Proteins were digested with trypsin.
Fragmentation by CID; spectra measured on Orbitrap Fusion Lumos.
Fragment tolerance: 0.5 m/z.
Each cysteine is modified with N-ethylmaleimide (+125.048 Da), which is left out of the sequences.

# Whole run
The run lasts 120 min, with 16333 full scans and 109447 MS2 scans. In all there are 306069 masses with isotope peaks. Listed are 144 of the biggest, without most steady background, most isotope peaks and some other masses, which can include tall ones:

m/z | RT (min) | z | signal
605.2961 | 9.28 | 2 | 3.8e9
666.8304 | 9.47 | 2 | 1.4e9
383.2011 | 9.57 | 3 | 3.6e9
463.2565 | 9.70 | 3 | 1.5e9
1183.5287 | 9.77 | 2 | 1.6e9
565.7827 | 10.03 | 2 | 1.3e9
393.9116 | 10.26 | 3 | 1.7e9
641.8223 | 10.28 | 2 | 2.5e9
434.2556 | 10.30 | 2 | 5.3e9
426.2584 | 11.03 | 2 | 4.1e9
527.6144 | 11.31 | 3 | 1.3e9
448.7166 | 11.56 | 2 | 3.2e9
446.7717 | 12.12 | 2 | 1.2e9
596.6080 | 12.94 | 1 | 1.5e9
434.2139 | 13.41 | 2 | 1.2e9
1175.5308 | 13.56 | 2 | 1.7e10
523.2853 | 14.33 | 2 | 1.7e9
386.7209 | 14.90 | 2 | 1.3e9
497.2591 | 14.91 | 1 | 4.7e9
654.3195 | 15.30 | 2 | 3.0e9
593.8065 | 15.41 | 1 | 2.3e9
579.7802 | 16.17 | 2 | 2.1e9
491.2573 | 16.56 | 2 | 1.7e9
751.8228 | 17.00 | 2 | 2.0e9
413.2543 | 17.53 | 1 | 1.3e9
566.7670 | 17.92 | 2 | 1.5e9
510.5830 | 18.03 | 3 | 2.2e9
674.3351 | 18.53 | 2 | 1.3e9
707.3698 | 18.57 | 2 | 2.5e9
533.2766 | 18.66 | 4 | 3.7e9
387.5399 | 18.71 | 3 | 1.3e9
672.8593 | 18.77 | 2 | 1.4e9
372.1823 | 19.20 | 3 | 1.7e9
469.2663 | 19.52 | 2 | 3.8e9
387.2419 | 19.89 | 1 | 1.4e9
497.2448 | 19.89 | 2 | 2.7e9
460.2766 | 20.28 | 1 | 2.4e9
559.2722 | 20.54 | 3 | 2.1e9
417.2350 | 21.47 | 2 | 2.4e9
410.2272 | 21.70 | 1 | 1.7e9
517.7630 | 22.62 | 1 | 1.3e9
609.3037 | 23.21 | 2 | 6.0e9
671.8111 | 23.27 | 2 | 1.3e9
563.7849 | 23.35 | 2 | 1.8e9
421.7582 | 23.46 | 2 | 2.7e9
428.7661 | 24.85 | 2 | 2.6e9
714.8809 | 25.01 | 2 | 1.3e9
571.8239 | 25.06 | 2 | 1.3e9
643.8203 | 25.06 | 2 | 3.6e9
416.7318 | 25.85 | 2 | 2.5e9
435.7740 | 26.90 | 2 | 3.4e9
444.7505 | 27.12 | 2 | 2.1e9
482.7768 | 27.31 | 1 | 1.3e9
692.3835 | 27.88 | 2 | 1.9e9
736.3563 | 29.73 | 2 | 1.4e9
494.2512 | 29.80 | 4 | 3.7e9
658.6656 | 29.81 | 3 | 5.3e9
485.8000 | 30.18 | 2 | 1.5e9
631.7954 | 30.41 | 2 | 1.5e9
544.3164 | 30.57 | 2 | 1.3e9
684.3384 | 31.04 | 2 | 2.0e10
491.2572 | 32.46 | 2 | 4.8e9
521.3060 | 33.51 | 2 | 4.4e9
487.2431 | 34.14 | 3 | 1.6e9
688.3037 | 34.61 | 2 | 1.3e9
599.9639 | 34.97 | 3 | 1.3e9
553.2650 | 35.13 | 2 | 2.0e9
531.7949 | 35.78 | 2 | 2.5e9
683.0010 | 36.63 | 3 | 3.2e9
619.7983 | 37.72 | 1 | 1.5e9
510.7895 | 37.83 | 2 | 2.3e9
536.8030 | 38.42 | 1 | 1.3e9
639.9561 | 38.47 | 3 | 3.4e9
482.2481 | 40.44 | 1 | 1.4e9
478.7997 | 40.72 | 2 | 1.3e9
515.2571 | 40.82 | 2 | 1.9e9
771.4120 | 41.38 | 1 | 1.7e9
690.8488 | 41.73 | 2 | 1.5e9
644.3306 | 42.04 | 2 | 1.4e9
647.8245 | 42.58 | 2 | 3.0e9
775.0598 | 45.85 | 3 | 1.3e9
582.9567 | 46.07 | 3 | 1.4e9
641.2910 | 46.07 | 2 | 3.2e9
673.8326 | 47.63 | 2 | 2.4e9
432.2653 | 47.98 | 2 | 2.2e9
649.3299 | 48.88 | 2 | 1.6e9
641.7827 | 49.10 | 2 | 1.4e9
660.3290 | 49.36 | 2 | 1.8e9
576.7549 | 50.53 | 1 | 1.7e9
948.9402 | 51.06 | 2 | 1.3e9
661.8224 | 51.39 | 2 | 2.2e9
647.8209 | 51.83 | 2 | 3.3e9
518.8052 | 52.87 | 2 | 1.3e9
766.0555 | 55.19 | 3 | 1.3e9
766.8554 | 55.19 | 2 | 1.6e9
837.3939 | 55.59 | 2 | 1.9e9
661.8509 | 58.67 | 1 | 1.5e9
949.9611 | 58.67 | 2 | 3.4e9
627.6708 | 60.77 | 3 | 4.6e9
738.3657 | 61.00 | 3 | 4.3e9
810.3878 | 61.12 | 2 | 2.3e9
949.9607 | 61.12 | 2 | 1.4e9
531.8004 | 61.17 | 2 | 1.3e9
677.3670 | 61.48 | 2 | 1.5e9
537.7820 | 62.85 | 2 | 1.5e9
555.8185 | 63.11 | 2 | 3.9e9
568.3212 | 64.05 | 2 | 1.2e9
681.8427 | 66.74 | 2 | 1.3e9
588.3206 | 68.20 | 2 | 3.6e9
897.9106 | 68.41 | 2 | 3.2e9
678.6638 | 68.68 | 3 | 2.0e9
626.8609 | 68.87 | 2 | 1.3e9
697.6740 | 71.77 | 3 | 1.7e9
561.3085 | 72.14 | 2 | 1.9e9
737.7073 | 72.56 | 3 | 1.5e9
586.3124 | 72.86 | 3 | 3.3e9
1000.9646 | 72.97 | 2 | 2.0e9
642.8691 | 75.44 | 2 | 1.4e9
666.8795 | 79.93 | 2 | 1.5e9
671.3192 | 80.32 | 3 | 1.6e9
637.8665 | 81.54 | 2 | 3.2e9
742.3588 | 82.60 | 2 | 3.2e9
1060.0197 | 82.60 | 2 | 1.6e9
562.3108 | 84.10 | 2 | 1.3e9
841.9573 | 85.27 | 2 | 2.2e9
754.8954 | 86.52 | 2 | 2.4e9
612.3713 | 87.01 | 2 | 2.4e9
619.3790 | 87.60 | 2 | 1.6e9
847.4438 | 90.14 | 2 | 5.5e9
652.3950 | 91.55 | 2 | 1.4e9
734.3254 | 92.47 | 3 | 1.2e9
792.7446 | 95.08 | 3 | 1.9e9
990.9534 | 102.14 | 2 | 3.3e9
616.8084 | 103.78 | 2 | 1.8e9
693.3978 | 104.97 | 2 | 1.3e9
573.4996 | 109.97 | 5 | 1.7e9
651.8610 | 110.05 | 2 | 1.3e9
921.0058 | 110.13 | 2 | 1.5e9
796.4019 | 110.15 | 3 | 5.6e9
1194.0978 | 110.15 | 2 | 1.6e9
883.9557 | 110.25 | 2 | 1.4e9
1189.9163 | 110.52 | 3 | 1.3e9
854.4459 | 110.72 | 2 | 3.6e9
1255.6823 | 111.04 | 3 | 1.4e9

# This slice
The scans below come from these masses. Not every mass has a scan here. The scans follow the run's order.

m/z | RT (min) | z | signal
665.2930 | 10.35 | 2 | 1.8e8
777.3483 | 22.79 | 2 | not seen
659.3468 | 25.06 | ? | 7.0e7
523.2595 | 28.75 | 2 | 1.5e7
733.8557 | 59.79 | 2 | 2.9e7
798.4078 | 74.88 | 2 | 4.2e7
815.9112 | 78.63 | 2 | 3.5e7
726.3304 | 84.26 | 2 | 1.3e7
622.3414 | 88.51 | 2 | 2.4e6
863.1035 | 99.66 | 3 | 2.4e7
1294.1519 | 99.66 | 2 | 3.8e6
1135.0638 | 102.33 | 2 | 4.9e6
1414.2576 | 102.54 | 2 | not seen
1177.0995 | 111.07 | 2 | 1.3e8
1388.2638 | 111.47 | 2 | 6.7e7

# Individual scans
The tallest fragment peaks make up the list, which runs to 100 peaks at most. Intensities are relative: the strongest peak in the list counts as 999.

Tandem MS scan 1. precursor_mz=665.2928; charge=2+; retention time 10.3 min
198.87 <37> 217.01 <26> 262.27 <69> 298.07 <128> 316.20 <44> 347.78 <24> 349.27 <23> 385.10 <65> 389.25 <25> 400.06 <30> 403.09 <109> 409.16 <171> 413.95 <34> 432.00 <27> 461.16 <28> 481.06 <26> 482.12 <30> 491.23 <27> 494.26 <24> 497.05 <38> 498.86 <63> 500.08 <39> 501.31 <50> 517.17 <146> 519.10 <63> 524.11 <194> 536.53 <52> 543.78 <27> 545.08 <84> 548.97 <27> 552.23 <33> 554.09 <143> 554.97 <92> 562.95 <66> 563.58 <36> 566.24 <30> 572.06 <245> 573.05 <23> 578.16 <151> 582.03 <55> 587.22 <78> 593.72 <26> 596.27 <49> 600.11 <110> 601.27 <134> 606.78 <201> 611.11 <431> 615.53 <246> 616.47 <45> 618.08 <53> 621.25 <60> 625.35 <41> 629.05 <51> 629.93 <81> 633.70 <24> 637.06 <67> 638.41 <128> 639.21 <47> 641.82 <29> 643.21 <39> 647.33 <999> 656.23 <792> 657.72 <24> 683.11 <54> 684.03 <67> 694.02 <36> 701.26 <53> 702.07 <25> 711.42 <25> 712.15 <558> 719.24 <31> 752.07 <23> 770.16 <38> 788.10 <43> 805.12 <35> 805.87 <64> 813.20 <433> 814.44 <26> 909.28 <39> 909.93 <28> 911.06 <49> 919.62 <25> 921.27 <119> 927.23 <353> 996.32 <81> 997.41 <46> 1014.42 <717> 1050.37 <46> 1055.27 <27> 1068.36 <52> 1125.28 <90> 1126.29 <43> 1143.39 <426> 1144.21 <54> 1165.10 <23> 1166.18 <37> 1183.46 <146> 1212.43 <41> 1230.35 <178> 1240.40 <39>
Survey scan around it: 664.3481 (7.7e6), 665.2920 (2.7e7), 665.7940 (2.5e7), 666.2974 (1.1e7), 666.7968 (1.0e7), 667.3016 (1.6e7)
Peak assignments: 409.16 = y3, 524.11 = y4, 611.11 = y5, 712.15 = y6, 813.20 = y7, 927.23 = y8, 1014.42 = y9, 1143.39 = y10, 572.06 = y10²⁺, 1230.35 = y11, 615.53 = y11²⁺, 316.20 = b3, 403.09 = b4, 517.17 = b5, 618.08 = b6, 719.24 = b7, 921.27 = b9, 1068.36 = b10, 1183.46 = b11, 909.28 = y8-H2O, 996.32 = y9-H2O, 1125.28 = y10-H2O, 1212.43 = y11-H2O, 606.78 = y11-H2O²⁺, 298.07 = b3-H2O, 385.10 = b4-H2O, 600.11 = b6-H2O, 601.27 = b6-NH3, 701.26 = b7-H2O, 1050.37 = b10-H2O, 656.23 = p-H2O²⁺, 1144.21 = y10 isotope
Match: VSESNTTSDFDK - 99%

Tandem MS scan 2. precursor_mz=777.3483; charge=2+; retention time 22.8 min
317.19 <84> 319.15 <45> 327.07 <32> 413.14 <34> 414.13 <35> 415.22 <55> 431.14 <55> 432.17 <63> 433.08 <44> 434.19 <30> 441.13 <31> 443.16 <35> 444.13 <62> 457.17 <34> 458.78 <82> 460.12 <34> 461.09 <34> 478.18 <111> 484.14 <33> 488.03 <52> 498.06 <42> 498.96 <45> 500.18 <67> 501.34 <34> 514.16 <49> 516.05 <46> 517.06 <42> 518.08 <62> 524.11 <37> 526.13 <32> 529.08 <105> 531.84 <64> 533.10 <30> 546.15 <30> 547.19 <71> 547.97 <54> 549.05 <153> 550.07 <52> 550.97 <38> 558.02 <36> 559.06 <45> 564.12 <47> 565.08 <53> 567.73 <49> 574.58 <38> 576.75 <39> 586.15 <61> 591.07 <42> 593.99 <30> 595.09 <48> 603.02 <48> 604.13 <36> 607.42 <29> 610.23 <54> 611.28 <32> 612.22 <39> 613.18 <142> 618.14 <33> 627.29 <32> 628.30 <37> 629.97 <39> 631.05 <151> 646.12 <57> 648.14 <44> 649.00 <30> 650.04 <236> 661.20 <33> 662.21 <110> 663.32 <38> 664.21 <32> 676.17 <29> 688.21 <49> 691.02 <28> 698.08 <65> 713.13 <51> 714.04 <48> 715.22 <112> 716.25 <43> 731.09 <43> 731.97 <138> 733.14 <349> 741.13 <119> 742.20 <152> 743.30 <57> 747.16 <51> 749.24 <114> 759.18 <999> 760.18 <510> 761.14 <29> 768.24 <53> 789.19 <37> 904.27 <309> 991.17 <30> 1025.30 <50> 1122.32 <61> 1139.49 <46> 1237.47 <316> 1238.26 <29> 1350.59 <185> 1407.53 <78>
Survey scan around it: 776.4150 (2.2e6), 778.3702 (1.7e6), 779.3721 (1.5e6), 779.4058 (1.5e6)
Peak assignments: 317.19 = y3, 432.17 = y4, 650.04 = y6, 1139.49 = y10, 529.08 = b4, 789.19 = b6, 904.27 = b7, 1237.47 = b10, 1350.59 = b11, 1407.53 = b12
Match: REENPYDSMDIGK - 99%

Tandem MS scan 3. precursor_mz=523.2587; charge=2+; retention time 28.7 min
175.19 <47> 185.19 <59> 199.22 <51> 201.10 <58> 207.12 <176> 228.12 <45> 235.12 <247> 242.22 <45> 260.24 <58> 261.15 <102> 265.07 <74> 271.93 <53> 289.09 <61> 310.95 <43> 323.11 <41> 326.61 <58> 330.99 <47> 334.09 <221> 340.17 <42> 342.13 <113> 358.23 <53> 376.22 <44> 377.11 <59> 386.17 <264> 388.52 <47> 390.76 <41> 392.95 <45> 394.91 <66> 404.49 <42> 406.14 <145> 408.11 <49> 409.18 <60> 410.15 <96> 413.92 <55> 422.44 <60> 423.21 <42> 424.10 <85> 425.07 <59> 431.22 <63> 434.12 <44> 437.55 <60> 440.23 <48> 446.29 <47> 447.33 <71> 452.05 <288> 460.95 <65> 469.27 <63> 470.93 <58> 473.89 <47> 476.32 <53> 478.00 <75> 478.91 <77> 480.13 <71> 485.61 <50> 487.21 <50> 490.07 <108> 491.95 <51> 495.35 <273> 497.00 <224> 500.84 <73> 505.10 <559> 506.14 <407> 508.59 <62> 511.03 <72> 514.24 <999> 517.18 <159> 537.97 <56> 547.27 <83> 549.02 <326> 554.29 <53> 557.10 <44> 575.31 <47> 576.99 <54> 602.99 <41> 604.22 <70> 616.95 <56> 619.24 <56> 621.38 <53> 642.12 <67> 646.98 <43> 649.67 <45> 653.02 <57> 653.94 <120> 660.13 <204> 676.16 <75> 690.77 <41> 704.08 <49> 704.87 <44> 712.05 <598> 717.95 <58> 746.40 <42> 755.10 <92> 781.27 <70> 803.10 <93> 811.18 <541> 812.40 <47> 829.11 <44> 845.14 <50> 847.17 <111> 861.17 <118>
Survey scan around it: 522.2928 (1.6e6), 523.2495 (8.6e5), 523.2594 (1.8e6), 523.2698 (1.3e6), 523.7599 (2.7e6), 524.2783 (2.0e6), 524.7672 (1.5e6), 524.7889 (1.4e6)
Peak assignments: 289.09 = y2, 386.17 = y3, 549.02 = y4, 712.05 = y5, 811.18 = y6, 406.14 = y6²⁺, 235.12 = b2, 334.09 = b3, 497.00 = b4, 660.13 = b5, 642.12 = b5-H2O, 207.12 = a2, 514.24 = p-H2O²⁺
Match: SFVYYPNR - 99%

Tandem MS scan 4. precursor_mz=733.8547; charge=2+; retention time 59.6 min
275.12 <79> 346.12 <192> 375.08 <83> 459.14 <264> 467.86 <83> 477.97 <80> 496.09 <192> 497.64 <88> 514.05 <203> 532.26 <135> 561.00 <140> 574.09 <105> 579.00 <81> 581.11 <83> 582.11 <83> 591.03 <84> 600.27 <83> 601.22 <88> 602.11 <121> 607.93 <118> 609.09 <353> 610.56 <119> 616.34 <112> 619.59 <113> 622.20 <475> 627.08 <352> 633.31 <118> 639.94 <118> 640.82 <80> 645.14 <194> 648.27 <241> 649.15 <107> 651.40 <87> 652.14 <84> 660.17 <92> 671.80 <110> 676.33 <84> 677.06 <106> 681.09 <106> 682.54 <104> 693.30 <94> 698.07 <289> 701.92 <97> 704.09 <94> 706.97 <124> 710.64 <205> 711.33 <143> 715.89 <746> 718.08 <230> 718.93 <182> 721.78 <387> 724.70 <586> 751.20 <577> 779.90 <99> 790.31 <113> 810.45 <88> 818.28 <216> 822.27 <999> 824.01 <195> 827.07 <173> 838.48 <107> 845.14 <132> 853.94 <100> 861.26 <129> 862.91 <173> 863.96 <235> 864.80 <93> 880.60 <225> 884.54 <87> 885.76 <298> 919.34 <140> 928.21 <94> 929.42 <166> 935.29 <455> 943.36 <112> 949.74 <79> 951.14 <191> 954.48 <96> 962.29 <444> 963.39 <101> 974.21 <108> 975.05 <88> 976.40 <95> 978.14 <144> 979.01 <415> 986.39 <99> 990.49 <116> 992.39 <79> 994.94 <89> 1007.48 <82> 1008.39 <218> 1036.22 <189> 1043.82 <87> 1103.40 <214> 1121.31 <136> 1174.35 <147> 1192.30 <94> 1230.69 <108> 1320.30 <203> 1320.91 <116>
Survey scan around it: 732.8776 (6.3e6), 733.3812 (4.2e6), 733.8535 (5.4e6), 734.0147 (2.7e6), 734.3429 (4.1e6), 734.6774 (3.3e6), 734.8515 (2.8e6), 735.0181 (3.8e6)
Peak assignments: 275.12 = y2, 346.12 = y3, 459.14 = y4, 622.20 = y5, 751.20 = y6, 822.27 = y7, 935.29 = y8, 1036.22 = y9, 645.14 = b6, 845.14 = b8, 1008.39 = b9, 1121.31 = b10, 1192.30 = b11, 1320.30 = b12, 514.05 = b5-H2O, 627.08 = b6-H2O, 698.07 = b7-H2O, 1103.40 = b10-H2O, 1174.35 = b11-H2O, 724.70 = p-H2O²⁺
Match: EGDETLAEYLAQK - 99%

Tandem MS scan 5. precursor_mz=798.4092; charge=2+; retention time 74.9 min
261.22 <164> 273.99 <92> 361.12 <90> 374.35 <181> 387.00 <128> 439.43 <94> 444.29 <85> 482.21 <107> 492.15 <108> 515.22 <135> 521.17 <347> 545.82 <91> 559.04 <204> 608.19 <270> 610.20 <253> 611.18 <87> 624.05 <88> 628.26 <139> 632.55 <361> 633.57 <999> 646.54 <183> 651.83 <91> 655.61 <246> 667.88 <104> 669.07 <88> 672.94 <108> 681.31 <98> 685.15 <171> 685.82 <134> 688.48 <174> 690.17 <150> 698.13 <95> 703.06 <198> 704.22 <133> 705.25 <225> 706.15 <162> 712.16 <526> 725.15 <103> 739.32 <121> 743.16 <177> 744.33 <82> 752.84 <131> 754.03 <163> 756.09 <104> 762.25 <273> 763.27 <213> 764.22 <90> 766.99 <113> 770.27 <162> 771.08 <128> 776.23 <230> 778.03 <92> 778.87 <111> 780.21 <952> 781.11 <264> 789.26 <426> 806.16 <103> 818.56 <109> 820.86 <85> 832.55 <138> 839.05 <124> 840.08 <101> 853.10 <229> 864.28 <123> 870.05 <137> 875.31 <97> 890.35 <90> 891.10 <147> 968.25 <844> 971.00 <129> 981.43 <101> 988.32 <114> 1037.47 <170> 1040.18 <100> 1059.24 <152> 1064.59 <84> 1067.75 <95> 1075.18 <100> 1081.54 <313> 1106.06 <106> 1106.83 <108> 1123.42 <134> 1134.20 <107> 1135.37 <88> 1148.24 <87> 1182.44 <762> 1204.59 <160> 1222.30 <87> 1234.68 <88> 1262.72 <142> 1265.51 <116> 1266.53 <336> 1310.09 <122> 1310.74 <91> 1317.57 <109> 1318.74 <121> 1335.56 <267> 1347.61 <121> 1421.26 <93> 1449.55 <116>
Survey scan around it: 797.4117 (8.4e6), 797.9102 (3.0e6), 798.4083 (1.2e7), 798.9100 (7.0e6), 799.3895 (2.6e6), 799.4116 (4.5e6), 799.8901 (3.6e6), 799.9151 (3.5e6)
Peak assignments: 261.22 = y2, 521.17 = y4, 608.19 = y5, 739.32 = y6, 853.10 = y7, 968.25 = y8, 1081.54 = y9, 1182.44 = y10, 712.16 = y12²⁺, 515.22 = b5, 628.26 = b6, 743.16 = b7, 988.32 = b9, 1222.30 = b11, 1335.56 = b12, 1449.55 = b13, 610.20 = b6-H2O, 1317.57 = b12-H2O, 789.26 = p-H2O²⁺, 744.33 = b7 isotope
Match: TAIQTIDNMSFINK - 99%

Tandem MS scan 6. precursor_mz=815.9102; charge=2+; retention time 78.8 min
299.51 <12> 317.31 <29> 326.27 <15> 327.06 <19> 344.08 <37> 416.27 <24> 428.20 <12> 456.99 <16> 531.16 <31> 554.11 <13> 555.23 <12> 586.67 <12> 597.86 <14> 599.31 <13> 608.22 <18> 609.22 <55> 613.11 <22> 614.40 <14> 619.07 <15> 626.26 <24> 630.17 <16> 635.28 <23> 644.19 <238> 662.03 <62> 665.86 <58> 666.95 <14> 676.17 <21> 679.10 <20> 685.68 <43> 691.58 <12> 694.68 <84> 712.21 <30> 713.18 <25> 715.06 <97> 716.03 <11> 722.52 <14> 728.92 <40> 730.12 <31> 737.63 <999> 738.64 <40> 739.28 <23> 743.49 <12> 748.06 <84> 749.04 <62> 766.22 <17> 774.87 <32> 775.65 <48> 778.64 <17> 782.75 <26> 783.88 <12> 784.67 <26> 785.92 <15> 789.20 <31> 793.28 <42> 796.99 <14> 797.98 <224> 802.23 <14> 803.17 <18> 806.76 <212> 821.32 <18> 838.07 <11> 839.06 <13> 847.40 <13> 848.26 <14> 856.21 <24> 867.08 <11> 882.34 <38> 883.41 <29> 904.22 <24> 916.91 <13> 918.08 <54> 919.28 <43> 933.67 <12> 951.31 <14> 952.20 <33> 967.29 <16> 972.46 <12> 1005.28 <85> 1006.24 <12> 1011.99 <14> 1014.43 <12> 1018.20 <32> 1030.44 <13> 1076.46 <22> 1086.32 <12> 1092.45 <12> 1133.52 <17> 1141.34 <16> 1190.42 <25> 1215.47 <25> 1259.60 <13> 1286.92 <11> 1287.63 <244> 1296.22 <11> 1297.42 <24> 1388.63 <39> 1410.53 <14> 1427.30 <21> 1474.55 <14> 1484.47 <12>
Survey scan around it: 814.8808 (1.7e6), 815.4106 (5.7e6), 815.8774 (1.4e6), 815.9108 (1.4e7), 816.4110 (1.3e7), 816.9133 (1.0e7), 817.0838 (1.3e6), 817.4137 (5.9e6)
Peak assignments: 317.31 = y3, 416.27 = y4, 531.16 = y5, 1005.28 = y9, 1076.46 = y10, 1190.42 = y12, 1287.63 = y13, 1388.63 = y14, 694.68 = y14²⁺, 344.08 = b3, 626.26 = b7, 856.21 = b9, 1215.47 = b12, 609.22 = b7-NH3, 1297.42 = b13-NH3, 644.19 = y6-H2O or y13²⁺, 806.76 = p-H2O²⁺, 1006.24 = y9 isotope
Match: QNTPGGATEIMDVLGK - 99%

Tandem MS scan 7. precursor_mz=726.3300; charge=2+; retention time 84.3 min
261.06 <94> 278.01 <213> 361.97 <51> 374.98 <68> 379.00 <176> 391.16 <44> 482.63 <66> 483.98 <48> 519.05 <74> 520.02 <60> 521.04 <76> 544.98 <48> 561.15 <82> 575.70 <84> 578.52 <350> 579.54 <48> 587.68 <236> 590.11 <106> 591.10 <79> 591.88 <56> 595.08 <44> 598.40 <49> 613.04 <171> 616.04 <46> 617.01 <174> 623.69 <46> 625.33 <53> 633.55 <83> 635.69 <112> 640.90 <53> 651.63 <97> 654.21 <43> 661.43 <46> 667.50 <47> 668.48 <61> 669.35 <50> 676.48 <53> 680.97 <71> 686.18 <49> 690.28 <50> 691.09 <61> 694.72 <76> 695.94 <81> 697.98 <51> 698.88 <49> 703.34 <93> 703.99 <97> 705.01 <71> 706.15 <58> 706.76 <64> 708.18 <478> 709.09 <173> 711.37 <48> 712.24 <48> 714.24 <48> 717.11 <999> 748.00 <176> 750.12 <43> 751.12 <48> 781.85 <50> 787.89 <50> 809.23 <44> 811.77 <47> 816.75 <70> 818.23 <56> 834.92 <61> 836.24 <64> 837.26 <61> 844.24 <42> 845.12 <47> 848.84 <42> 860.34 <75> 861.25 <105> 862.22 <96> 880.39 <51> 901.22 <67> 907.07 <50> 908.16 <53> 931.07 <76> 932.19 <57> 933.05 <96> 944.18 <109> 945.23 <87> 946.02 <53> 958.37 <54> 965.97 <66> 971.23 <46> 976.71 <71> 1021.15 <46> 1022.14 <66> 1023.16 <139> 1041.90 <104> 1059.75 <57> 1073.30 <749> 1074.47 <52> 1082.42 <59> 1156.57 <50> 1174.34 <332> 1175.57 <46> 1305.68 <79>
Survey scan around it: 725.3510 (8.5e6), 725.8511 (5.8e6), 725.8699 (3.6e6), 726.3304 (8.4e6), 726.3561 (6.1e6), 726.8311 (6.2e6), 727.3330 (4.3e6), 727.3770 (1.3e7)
Peak assignments: 374.98 = y2, 617.01 = y4, 748.00 = y5, 861.25 = y6, 1073.30 = y8, 1174.34 = y9, 587.68 = y9²⁺, 278.01 = b2, 379.00 = b3, 703.99 = b6, 844.24 = y6-NH3, 578.52 = y9-H2O²⁺, 635.69 = y10-H2O²⁺, 261.06 = b2-NH3, 361.97 = b3-NH3, 686.18 = b6-H2O, 818.23 = b7-NH3, 717.11 = p-H2O²⁺, 1074.47 = y8 isotope
Match: YNTPDIMEICK - 99%

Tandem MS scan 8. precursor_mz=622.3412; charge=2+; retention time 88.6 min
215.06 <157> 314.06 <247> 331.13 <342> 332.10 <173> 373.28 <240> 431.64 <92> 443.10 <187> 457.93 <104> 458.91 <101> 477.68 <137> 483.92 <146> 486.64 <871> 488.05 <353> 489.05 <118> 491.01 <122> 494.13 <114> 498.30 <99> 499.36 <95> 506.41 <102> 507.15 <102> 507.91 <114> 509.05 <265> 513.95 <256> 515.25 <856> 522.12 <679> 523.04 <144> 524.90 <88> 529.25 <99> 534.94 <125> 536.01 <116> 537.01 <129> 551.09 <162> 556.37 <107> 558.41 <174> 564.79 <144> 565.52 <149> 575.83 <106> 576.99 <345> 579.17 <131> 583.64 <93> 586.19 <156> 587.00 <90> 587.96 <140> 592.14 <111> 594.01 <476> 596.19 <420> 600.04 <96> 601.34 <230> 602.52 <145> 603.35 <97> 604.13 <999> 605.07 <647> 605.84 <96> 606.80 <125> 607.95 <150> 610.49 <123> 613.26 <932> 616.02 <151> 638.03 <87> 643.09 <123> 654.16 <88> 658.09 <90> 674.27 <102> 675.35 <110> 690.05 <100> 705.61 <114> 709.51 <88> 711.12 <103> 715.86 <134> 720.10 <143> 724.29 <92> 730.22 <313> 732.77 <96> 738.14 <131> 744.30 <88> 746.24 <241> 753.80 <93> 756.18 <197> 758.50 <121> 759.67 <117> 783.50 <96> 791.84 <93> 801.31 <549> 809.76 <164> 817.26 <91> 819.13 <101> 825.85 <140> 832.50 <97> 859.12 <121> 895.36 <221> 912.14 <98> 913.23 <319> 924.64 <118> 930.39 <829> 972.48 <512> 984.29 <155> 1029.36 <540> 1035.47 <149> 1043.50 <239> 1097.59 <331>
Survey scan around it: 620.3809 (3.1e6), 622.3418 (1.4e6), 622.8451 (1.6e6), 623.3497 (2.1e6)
Peak assignments: 373.28 = y3, 488.05 = y4, 601.34 = y5, 730.22 = y6, 801.31 = y7, 930.39 = y8, 1029.36 = y9, 515.25 = y9²⁺, 215.06 = b2, 314.06 = b3, 443.10 = b4, 643.09 = b6, 756.18 = b7, 984.29 = b9, 1097.59 = b10, 738.14 = b7-H2O, 613.26 = p-H2O²⁺, 489.05 = y4 isotope
Match: DVVEAEIDILK - 99%

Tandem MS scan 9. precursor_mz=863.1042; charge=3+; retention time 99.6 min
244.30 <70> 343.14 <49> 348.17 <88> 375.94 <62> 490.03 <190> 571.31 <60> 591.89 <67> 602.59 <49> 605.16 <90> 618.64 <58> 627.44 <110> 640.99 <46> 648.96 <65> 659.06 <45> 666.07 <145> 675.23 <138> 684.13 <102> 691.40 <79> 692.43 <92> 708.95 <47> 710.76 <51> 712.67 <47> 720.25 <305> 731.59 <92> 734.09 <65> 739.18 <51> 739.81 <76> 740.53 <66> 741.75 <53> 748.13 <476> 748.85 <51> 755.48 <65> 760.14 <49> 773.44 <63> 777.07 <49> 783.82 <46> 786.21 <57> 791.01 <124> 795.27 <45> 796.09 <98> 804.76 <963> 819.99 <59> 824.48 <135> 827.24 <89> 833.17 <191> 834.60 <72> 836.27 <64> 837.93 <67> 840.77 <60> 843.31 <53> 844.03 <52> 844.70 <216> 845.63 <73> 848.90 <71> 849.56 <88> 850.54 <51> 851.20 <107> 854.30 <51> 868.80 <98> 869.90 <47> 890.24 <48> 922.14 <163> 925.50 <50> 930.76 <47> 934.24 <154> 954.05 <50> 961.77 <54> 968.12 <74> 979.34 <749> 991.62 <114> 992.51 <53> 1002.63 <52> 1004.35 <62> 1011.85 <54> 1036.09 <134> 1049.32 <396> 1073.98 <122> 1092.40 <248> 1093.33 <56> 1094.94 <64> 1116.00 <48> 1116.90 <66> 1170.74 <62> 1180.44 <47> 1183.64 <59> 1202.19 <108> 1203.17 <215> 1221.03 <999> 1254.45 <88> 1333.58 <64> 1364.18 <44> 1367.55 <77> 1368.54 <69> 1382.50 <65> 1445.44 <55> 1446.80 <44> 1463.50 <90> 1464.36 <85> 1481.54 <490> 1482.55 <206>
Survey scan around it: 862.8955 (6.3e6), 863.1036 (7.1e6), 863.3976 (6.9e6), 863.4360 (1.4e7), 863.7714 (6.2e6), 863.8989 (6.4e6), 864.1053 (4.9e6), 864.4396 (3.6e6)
Peak assignments: 605.16 = y5, 720.25 = y6, 851.20 = y7, 922.14 = y8, 979.34 = y9, 1092.40 = y10, 1333.58 = y12, 795.27 = y15²⁺, 1183.64 = b12, 1254.45 = b13, 1367.55 = b14, 684.13 = b14²⁺, 748.13 = b15²⁺, 804.76 = b16²⁺, 868.80 = b18²⁺, 934.24 = b19²⁺, 1049.32 = b21²⁺, 1221.03 = b24²⁺, 843.31 = b9-H2O, 824.48 = b17-H2O²⁺, 490.03 = y4 or y9²⁺, 1093.33 = y10 isotope, 1368.54 = b14 isotope
Match: SLLAYQGAGHNAAIQIGAMDDPFVK - 99%

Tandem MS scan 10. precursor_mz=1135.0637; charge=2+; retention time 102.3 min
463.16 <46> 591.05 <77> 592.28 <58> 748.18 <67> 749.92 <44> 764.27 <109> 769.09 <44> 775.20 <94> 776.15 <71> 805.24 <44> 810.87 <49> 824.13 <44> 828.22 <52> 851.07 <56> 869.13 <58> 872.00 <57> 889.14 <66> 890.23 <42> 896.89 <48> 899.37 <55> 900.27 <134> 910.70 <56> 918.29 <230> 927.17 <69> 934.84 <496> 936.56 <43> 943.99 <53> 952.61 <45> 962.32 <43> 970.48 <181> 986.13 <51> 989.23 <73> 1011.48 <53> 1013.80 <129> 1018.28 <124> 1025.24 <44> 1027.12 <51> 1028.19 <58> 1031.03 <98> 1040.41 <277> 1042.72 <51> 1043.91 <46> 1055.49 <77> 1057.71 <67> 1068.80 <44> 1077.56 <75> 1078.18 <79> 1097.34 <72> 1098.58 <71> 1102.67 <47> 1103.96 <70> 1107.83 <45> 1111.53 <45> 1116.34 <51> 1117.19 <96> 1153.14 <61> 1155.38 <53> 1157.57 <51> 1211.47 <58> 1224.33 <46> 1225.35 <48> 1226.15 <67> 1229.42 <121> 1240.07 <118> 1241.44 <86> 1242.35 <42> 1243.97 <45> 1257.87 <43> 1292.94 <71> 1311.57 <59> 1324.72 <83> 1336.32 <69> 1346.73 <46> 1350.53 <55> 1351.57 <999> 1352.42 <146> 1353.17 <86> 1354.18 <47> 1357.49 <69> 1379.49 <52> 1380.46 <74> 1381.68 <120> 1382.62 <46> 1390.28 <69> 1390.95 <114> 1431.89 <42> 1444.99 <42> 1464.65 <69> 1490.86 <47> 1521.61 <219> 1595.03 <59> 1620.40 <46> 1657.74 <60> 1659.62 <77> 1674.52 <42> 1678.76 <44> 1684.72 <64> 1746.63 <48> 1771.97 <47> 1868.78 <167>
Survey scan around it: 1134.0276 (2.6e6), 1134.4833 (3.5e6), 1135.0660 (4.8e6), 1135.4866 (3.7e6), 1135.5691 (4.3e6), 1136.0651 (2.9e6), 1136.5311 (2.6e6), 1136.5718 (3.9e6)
Peak assignments: 463.16 = y5, 764.27 = y8, 1040.41 = y10, 1351.57 = y13, 1464.65 = y14, 1521.61 = y15, 1684.72 = y16, 1868.78 = y18, 934.84 = y18²⁺, 970.48 = y19²⁺, 748.18 = b7, 805.24 = b8, 918.29 = b9, 1116.34 = b11, 1229.42 = b12, 900.27 = b9-H2O, 1211.47 = b12-H2O, 1324.72 = b13-H2O, 1352.42 = y13 isotope
Match: LSEAPSYGIPTILYDADSTGAK - 99%

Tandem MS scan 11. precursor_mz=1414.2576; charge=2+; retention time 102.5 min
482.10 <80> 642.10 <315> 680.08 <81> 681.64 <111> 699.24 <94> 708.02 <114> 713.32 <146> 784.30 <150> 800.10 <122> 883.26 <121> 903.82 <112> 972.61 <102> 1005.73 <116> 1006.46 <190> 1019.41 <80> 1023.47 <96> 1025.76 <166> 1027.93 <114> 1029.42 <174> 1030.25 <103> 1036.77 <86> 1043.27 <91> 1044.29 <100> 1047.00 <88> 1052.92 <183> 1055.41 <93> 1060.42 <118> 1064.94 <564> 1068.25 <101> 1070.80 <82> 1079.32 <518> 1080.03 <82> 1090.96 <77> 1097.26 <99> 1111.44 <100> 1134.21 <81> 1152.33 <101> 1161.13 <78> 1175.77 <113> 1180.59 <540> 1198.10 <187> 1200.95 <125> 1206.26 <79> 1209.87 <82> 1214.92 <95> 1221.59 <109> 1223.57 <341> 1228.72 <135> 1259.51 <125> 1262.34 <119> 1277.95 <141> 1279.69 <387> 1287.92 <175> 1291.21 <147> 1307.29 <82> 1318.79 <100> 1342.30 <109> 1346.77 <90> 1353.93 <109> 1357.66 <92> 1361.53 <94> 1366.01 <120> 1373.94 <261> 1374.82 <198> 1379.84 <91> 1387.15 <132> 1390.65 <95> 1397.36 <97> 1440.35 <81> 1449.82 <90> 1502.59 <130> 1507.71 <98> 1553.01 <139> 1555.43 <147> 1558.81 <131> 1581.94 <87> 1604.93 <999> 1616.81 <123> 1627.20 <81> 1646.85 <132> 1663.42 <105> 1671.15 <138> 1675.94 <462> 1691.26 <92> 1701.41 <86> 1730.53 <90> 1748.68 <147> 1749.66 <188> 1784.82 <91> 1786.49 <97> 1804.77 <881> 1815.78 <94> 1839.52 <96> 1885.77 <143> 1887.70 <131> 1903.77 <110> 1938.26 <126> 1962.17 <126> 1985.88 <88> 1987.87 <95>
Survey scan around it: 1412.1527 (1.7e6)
Peak assignments: 642.10 = y6, 713.32 = y7, 784.30 = y8, 883.26 = y9, 1079.32 = y11, 1180.59 = y12, 1279.69 = y13, 1507.71 = y15, 1604.93 = y16, 1675.94 = y17, 1804.77 = y18, 1064.94 = y21²⁺, 1221.59 = y24²⁺, 699.24 = b6, 1023.47 = b9, 1152.33 = b10, 1223.57 = b11, 1748.68 = b16, 1390.65 = y14-H2O, 482.10 = b4-NH3, 1006.46 = b9-NH3, 1206.26 = b11-NH3, 1749.66 = b16 isotope
Match: QQELAEPQVEAPVEVTPVVAAPVTTPK - 99%

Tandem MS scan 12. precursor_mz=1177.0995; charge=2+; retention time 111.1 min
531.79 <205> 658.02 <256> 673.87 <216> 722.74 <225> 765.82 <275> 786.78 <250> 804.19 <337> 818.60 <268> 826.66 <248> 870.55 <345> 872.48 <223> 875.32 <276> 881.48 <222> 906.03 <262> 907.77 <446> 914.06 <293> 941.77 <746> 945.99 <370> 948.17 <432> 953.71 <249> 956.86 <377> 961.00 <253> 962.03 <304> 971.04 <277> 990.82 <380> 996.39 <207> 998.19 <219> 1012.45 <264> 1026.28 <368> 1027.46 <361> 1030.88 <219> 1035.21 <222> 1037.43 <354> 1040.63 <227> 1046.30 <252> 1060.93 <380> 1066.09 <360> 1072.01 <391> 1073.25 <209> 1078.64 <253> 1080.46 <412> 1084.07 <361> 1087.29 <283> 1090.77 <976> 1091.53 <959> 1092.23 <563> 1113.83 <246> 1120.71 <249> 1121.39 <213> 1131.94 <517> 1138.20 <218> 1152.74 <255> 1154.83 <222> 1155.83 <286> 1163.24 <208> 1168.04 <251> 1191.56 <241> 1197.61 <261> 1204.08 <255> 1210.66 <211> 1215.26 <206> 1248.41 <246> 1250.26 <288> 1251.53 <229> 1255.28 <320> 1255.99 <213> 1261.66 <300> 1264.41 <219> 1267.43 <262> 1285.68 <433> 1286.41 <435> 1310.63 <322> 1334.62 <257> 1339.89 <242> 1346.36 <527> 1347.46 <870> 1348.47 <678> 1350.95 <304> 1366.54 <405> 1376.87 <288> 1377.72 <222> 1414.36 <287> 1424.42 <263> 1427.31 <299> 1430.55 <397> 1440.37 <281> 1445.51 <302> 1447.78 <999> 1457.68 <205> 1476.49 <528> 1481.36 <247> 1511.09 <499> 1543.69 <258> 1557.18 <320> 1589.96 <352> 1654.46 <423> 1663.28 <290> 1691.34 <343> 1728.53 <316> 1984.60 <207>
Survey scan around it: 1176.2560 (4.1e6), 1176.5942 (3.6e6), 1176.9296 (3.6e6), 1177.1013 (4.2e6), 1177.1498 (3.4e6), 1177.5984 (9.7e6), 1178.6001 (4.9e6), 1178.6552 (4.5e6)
Peak assignments: no ion series assigned
Match: unknown

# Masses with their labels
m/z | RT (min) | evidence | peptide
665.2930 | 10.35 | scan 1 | VSESNTTSDFDK
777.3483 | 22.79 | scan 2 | REENPYDSMDIGK
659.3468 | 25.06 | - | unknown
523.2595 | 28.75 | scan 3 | SFVYYPNR
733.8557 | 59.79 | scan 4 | EGDETLAEYLAQK
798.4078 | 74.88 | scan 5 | TAIQTIDNMSFINK
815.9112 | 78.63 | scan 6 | QNTPGGATEIMDVLGK
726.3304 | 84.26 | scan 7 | YNTPDIMEICK
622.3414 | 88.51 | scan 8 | DVVEAEIDILK
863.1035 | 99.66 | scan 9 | SLLAYQGAGHNAAIQIGAMDDPFVK
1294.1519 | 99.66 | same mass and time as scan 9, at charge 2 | SLLAYQGAGHNAAIQIGAMDDPFVK
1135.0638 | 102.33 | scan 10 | LSEAPSYGIPTILYDADSTGAK
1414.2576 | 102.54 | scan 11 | QQELAEPQVEAPVEVTPVVAAPVTTPK
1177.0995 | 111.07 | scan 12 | unknown
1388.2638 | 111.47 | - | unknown